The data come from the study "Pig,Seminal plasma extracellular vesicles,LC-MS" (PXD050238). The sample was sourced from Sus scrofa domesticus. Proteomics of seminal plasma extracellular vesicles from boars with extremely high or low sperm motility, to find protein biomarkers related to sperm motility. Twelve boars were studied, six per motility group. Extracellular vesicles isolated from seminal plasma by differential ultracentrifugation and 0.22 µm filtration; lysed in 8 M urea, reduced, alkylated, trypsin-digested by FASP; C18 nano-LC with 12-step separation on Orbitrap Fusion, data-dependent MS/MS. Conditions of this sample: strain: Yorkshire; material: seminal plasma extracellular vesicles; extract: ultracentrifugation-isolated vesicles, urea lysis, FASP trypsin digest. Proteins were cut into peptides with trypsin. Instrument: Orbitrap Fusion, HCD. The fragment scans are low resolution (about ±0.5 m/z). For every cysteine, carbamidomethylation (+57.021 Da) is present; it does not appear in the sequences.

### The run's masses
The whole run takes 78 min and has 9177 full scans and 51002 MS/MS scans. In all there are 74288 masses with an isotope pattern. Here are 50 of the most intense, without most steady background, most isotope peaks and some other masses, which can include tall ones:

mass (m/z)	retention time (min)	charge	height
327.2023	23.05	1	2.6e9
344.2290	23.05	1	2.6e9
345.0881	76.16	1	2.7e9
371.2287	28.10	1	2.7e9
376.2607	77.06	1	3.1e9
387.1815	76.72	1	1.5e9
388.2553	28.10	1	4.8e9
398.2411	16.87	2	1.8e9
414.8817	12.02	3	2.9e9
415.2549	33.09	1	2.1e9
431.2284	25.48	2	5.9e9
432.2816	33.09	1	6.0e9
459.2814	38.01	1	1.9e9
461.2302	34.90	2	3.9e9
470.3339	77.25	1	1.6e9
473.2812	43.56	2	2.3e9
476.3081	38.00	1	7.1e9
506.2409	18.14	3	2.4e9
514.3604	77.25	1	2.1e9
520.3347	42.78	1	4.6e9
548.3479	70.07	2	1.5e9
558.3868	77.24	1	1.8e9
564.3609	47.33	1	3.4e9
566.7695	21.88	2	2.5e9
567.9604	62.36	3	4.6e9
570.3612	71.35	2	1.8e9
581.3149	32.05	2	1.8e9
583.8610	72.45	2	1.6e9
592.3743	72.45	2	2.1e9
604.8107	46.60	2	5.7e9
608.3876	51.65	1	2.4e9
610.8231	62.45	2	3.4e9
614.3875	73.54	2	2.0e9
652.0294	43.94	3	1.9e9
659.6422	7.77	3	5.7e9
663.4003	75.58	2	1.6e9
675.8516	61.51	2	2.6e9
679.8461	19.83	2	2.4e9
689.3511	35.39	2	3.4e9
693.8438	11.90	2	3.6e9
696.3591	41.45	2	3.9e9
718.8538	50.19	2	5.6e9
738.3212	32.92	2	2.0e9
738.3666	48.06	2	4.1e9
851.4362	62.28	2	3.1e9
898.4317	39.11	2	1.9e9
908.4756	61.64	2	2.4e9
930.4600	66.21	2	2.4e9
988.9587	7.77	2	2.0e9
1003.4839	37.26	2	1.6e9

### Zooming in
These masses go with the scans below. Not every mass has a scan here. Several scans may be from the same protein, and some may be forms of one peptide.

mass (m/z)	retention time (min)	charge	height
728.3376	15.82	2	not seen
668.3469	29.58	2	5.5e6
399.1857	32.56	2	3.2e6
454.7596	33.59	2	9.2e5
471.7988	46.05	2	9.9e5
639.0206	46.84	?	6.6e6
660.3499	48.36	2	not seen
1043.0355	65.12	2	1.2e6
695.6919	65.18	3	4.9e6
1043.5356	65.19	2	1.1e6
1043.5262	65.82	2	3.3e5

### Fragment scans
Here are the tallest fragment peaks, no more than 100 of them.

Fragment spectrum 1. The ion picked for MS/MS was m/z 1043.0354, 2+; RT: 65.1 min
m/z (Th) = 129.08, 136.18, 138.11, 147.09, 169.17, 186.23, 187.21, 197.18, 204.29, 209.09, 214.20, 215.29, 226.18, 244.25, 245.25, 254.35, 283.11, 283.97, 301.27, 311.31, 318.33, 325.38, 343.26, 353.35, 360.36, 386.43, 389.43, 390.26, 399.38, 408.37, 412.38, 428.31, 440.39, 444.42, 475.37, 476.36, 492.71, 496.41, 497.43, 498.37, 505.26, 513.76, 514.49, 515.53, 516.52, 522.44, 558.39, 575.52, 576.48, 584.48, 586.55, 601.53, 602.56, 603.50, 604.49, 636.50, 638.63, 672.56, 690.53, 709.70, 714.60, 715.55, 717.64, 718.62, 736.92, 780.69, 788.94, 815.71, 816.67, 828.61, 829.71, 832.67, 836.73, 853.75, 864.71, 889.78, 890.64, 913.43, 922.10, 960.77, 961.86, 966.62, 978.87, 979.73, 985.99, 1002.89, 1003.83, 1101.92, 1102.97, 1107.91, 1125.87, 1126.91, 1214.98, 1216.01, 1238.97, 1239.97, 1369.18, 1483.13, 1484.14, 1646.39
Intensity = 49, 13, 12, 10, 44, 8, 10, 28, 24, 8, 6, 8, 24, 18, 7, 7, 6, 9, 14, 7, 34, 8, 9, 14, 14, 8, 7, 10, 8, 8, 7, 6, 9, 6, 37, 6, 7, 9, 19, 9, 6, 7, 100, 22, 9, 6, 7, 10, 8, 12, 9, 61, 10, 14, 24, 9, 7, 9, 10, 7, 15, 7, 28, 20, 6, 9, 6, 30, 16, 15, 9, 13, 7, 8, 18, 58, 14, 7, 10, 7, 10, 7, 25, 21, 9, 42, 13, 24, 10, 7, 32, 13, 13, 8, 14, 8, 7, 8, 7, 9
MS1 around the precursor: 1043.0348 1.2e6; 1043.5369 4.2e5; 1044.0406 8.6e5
Annotated peaks: 204.29 y2; 318.33 y3; 514.49 y5; 601.53 y6; 714.60 y7; 815.71 y8; 1125.87 y10; 1238.97 y11; 985.99 y17++; 244.25 b2; 440.39 b4; 603.50 b5; 186.23 y2-H2O; 187.21 y2-NH3; 301.27 y3-NH3; 399.38 y4-H2O; 496.41 y5-H2O; 497.43 y5-NH3; 584.48 y6-NH3; 586.55 b5-NH3; 412.38 a4; 575.52 a5; 690.53 a6; 136.18 imm(Y); 515.53 y5 isotope; 602.56 y6 isotope; 715.55 y7 isotope; 816.67 y8 isotope; 1126.91 y10 isotope; 1239.97 y11 isotope
Peptide call: DKPVYDELFYTLSPVNGK
Match probability: 0.99

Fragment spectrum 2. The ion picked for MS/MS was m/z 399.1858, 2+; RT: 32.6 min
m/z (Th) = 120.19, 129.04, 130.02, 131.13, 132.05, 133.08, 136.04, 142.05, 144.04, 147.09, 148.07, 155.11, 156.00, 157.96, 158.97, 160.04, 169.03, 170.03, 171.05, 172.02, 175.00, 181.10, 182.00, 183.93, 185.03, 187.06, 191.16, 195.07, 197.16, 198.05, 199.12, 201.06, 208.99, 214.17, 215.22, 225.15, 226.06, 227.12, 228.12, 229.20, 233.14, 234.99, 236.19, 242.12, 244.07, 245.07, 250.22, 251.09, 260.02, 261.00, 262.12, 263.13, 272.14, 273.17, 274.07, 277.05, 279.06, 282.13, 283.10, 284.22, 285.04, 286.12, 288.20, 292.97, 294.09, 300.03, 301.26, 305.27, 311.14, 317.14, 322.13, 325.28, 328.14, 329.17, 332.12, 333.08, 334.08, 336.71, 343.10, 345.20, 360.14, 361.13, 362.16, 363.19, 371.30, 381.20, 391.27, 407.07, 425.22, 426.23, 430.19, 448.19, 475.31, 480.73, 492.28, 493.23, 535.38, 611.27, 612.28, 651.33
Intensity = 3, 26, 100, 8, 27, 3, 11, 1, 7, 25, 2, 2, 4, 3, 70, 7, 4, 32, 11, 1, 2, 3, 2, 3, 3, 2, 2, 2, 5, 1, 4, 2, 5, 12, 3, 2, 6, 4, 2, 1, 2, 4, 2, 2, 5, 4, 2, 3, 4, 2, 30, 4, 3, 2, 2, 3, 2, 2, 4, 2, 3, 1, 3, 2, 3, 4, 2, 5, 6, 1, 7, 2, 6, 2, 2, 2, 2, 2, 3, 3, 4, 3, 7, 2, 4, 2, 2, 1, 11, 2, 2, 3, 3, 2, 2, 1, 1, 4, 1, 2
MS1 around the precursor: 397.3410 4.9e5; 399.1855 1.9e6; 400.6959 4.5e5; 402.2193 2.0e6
Annotated peaks: nothing assigned
Peptide call: no reliable match

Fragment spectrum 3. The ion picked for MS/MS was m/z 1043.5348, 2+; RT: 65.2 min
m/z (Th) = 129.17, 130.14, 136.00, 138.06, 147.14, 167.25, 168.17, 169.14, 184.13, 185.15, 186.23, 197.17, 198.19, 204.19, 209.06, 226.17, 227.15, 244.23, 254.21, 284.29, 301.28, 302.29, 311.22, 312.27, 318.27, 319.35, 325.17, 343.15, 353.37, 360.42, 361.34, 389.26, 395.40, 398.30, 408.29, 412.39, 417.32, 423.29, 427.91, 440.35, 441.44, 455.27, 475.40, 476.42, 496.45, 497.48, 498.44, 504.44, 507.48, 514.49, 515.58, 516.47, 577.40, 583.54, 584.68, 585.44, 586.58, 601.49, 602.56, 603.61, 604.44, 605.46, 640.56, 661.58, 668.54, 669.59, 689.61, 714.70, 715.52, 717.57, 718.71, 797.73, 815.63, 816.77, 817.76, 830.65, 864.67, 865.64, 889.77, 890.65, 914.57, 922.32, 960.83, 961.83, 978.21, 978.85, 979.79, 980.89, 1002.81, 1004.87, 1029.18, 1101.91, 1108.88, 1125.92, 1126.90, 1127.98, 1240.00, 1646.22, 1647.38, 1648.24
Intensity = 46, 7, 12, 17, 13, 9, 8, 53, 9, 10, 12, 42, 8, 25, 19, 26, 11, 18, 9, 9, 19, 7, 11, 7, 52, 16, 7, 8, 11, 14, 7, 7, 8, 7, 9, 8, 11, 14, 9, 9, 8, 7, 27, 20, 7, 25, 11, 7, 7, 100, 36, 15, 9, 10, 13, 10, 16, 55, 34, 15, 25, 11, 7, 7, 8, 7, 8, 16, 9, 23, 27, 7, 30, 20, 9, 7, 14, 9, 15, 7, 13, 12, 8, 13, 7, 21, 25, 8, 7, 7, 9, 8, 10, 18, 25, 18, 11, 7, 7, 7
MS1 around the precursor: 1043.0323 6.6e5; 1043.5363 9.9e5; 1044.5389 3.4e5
Annotated peaks: 147.14 y1; 204.19 y2; 318.27 y3; 417.32 y4; 514.49 y5; 601.49 y6; 714.70 y7; 815.63 y8; 244.23 b2; 440.35 b4; 129.17 y1-H2O; 186.23 y2-H2O; 301.28 y3-NH3; 496.45 y5-H2O; 497.48 y5-NH3; 583.54 y6-H2O; 797.73 y8-H2O; 226.17 b2-H2O; 423.29 b4-NH3; 412.39 a4; 498.44 y5-NH3 isotope; 515.58 y5 isotope; 715.52 y7 isotope
Peptide call: DKPVYDELFYTLSPVNGK isolated at M+1
Match probability: 0.99

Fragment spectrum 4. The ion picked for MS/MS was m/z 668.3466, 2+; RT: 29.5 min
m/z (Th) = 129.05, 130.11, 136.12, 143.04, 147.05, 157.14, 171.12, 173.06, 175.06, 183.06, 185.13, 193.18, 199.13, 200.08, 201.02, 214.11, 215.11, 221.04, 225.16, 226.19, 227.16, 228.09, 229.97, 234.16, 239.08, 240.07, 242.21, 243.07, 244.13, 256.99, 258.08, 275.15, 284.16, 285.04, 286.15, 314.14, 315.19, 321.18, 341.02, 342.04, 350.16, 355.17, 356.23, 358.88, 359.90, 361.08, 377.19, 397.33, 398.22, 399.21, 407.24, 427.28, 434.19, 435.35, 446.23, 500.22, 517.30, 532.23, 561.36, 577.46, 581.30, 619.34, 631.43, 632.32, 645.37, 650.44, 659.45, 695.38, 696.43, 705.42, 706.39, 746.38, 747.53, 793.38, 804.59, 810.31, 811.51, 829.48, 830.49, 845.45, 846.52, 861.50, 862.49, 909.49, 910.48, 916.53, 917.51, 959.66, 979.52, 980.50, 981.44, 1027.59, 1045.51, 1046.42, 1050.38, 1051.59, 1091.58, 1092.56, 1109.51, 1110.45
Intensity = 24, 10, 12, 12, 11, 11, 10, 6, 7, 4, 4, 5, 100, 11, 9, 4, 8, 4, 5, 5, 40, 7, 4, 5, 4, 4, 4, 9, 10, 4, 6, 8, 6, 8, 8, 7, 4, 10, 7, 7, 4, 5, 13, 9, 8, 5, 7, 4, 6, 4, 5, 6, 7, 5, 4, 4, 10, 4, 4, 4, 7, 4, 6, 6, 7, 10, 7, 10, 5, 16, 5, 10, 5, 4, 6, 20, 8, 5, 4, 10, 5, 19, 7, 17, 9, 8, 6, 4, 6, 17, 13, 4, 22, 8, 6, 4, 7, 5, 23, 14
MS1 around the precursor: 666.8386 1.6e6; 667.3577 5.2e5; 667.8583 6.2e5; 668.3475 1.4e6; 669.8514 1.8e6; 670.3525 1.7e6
Annotated peaks: 147.05 y1; 234.16 y2; 321.18 y3; 434.19 y4; 581.30 y5; 695.38 y6; 810.31 y7; 909.49 y8; 980.50 y9; 1109.51 y10; 227.16 b2; 356.23 b3; 427.28 b4; 129.05 y1-H2O; 793.38 y7-NH3; 1091.58 y10-H2O; 199.13 a2; 696.43 y6 isotope; 910.48 y8 isotope; 981.44 y9 isotope; 1110.45 y10 isotope
Peptide call: LIEAVDNM(+15.99)LSSK
Match probability: 0.99

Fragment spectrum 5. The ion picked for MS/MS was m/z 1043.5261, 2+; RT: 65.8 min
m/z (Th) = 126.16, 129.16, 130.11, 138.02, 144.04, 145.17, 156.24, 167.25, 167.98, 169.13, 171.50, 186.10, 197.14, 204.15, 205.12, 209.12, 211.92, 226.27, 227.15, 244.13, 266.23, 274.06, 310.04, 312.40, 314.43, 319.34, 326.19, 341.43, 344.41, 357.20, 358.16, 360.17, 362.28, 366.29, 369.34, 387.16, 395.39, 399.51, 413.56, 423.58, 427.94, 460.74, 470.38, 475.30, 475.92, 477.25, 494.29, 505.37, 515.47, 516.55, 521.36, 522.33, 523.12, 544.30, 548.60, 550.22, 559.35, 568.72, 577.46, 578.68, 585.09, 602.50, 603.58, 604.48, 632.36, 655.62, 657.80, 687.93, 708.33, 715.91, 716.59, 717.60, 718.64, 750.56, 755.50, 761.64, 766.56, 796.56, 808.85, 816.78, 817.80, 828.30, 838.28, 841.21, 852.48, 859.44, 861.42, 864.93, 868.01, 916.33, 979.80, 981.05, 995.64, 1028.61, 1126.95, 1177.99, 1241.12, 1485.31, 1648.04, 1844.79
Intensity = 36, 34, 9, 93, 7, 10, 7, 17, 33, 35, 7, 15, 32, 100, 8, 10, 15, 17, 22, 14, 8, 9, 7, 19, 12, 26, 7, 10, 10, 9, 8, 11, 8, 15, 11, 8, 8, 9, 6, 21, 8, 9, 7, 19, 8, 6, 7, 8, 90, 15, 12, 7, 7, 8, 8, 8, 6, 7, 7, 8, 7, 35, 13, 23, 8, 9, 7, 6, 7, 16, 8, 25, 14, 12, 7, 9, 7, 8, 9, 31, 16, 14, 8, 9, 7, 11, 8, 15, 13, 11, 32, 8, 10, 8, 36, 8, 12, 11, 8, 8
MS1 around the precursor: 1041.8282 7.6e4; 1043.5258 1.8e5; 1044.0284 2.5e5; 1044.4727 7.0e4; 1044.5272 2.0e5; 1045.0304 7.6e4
Annotated peaks: 204.15 y2; 319.34 y3; 515.47 y5; 602.50 y6; 816.78 y8; 979.80 y9; 1126.95 y10; 244.13 b2; 341.43 b3; 129.16 y1-H2O; 226.27 b2-H2O; 227.15 b2-NH3; 423.58 b4-NH3; 516.55 y5 isotope; 817.80 y8 isotope
Peptide call: DKPVYDELFYTLSPVN(+0.98)GK
Match probability: 0.99

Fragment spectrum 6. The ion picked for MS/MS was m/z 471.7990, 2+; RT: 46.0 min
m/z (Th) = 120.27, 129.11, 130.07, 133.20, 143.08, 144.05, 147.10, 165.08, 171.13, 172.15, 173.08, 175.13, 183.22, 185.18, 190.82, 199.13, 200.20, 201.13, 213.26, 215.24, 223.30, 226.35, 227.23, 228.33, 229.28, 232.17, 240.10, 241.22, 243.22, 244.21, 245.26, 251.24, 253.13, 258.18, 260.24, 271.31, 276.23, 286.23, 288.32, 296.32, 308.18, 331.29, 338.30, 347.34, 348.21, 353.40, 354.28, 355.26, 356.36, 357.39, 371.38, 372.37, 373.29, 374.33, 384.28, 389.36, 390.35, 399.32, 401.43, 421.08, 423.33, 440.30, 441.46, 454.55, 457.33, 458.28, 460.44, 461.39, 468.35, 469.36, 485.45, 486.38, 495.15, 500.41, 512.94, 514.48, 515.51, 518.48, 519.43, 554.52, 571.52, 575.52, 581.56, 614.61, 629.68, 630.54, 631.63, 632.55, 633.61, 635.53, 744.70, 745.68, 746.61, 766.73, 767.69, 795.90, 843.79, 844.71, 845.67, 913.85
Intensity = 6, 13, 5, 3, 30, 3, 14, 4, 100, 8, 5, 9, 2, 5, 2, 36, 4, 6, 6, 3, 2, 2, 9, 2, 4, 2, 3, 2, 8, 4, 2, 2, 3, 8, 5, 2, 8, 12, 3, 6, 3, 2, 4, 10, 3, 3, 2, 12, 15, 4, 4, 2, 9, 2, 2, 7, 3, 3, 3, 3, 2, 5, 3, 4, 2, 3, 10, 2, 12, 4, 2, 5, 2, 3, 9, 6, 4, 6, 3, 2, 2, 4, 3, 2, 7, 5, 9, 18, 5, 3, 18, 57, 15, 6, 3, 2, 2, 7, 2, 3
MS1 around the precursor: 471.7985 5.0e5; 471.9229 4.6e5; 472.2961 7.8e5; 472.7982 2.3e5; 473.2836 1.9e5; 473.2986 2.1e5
Annotated peaks: 147.10 y1; 276.23 y2; 389.36 y3; 631.63 y5; 744.70 y6; 199.13 b2; 554.52 b5; 129.11 y1-H2O; 258.18 y2-H2O; 171.13 a2
Peptide call: VVLLELEK
Match probability: 0.99

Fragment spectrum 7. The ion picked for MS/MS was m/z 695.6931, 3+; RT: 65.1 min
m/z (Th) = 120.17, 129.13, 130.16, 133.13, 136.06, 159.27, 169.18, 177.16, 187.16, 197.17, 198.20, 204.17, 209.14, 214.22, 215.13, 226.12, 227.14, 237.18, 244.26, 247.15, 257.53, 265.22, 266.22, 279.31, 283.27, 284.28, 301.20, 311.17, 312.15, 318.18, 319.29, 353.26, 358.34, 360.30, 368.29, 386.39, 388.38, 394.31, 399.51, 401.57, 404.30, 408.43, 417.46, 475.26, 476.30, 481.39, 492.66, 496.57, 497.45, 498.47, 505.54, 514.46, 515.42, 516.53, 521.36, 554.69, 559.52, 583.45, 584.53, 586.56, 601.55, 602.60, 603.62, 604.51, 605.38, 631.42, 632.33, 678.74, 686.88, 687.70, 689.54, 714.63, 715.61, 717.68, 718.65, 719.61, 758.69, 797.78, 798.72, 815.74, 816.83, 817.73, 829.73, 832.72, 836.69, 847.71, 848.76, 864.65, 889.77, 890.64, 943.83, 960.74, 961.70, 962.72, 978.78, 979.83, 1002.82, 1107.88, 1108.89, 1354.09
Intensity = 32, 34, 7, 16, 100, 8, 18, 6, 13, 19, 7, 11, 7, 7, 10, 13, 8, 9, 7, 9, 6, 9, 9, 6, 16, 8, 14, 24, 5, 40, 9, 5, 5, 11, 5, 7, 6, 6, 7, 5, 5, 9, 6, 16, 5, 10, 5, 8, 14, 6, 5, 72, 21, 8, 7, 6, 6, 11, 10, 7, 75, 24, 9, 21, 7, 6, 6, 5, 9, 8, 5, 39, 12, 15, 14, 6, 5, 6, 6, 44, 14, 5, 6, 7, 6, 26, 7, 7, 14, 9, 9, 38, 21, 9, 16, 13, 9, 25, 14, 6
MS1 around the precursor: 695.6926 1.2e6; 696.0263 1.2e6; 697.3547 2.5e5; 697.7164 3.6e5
The same neutral mass as scan 1, in a different charge state and at about the same time. Recurring here: that scan's b2, y2, y3, y5, y6, y7 and y8.
Annotated peaks: 204.17 y2; 318.18 y3; 417.46 y4; 514.46 y5; 601.55 y6; 714.63 y7; 815.74 y8; 408.43 y8++; 978.78 y9; 244.26 b2; 847.71 b7; 960.74 b8; 1107.88 b9; 496.57 y5-H2O; 497.45 y5-NH3; 797.78 y8-H2O; 798.72 y8-NH3; 586.56 b5-NH3; 120.17 imm(F); 136.06 imm(Y); 498.47 y5-NH3 isotope; 515.42 y5 isotope; 602.60 y6 isotope; 715.61 y7 isotope; 816.83 y8 isotope; 848.76 b7 isotope; 961.70 b8 isotope; 979.83 y9 isotope; 1108.89 b9 isotope
Peptide call: DKPVYDELFYTLSPVNGK
Match probability: 0.99

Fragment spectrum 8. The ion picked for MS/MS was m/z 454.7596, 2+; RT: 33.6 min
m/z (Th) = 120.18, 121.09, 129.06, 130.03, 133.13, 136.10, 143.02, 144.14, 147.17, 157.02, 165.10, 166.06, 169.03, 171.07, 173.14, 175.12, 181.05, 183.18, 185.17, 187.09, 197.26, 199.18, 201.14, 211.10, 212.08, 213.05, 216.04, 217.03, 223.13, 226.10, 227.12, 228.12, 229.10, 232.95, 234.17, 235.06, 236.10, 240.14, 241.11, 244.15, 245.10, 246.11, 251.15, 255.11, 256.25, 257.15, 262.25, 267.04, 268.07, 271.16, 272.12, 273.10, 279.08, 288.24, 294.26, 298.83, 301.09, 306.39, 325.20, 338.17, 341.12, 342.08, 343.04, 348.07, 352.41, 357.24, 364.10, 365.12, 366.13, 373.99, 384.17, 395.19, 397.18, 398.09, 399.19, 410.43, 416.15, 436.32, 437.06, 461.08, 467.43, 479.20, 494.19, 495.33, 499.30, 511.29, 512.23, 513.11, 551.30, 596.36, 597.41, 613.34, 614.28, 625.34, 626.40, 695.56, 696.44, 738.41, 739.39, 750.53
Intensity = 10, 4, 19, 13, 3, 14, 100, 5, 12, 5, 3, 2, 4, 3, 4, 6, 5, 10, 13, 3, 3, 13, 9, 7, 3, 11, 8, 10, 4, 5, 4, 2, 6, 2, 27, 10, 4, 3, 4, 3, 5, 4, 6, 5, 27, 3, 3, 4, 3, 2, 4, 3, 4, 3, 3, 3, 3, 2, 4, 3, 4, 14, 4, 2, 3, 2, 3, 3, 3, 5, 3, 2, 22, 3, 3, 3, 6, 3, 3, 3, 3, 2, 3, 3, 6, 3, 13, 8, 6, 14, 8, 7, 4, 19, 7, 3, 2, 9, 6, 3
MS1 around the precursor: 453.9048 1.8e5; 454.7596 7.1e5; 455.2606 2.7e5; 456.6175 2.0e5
Annotated peaks: 147.17 y1; 397.18 y3; 512.23 y4; 625.34 y5; 738.41 y6; 171.07 b2; 129.06 y1-H2O; 143.02 a2; 256.25 a3; 136.10 imm(Y); 398.09 y3 isotope; 626.40 y5 isotope; 739.39 y6 isotope
Peptide call: VAIIDSYK
Match probability: 0.90
Next best: VAIIDYSK (0.05)
The peaks leave doubt about the order of one residue pair.

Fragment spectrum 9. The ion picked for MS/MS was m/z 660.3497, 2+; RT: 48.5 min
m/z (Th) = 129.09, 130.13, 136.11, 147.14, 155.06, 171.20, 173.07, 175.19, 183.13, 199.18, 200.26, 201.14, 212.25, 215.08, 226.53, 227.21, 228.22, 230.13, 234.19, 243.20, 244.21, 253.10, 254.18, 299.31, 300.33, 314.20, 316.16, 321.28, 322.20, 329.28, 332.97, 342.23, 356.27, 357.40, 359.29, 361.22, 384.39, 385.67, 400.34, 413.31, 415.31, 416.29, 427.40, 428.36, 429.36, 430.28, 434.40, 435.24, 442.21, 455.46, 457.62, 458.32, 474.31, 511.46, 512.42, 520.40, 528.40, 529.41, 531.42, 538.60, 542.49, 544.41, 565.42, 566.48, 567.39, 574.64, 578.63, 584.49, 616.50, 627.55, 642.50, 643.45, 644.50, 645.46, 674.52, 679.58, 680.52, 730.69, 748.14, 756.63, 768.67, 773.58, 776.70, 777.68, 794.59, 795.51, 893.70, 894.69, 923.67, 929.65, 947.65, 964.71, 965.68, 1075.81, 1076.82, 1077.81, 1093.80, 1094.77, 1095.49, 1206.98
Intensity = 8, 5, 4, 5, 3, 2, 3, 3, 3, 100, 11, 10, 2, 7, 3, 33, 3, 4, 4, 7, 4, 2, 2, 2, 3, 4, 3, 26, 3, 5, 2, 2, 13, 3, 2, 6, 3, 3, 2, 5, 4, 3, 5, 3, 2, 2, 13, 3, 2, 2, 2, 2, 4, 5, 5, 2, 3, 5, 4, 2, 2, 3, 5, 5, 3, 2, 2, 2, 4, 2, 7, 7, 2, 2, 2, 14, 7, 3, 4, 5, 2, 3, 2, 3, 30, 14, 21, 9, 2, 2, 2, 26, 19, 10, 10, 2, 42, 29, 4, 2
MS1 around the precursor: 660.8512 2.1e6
Against scan 4, this peptide measures about 15.99 Da lighter. The peaks in common include that scan's b2, b3, b4, y2, y3 and y4. Shifted by that mass: that scan's y5 to 565.42, y6 to 679.58, y7 to 794.59, y8 to 893.70, y9 to 964.71.
Annotated peaks: 234.19 y2; 321.28 y3; 434.40 y4; 565.42 y5; 679.58 y6; 794.59 y7; 893.70 y8; 964.71 y9; 1093.80 y10; 227.21 b2; 356.27 b3; 427.40 b4; 947.65 y9-NH3; 1075.81 y10-H2O; 199.18 a2; 357.40 b3 isotope; 435.24 y4 isotope; 680.52 y6 isotope; 795.51 y7 isotope; 894.69 y8 isotope; 965.68 y9 isotope; 1094.77 y10 isotope
Peptide call: LIEAVDNMLSSK
Match probability: 0.99

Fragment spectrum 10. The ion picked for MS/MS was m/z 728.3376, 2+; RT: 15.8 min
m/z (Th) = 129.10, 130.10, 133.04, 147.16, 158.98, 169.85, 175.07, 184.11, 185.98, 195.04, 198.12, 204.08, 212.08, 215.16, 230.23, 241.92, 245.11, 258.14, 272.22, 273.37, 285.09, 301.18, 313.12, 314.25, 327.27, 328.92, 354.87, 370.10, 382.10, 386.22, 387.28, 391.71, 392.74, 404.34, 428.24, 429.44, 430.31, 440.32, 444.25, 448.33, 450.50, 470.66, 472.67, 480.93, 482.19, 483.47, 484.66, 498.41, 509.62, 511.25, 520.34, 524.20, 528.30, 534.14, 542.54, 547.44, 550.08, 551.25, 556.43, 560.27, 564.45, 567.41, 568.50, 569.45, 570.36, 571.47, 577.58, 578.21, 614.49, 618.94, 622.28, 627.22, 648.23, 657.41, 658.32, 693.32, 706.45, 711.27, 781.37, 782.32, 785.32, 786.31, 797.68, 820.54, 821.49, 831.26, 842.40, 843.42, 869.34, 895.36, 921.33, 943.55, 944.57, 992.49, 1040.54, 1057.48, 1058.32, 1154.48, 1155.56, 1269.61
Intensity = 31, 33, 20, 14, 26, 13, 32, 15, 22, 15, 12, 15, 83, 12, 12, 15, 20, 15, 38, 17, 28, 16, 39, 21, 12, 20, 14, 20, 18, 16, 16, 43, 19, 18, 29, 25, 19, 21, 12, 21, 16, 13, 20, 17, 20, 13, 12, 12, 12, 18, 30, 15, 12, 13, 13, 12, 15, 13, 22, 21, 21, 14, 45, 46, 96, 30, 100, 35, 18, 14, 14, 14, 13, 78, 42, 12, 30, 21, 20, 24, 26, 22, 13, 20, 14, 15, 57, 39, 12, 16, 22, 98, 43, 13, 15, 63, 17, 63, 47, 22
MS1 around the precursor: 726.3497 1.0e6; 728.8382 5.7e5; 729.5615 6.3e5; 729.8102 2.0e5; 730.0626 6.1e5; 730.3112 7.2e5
Annotated peaks: 175.07 y1; 272.22 y2; 386.22 y3; 570.36 y5; 657.41 y6; 785.32 y7; 842.40 y8; 943.55 y9; 1057.48 y10; 1154.48 y11; 578.21 y11++; 1269.61 y12; 781.37 b7-H2O; 782.32 b7-NH3; 869.34 b8-NH3; 571.47 y5 isotope; 658.32 y6 isotope; 843.42 y8 isotope; 944.57 y9 isotope; 1058.32 y10 isotope; 1155.56 y11 isotope
Peptide call: WDPNTGQSPSNPR
Match probability: 0.99

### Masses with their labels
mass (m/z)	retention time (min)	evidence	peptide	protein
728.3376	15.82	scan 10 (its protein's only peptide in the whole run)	WDPNTGQSPSNPR	DUOX1 (or a close relative) (rests on one peptide)
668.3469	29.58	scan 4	LIEAVDNM(+15.99)LSSK	EHD4
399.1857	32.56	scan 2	not assigned	-
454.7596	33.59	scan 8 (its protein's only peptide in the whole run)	VAIIDSYK	Platelet glycoprotein 4 (A0A8D0WW44) (rests on one peptide)
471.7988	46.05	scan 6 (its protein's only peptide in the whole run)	VVLLELEK	IL1R1 (rests on one peptide)
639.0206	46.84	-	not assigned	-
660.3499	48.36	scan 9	LIEAVDNMLSSK	EHD4
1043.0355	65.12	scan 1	DKPVYDELFYTLSPVNGK	EHD4
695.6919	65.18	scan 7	DKPVYDELFYTLSPVNGK	EHD4
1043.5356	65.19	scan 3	DKPVYDELFYTLSPVNGK isolated at M+1	EHD4
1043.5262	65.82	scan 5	DKPVYDELFYTLSPVN(+0.98)GK	EHD4

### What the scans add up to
- Scans 1, 3, 4, 5, 7 and 9: 2 peptides of EH domain containing 4 (EHD4, A0A4X1V093). These scans cover residues 381-392 and 447-464 of its 541 residues.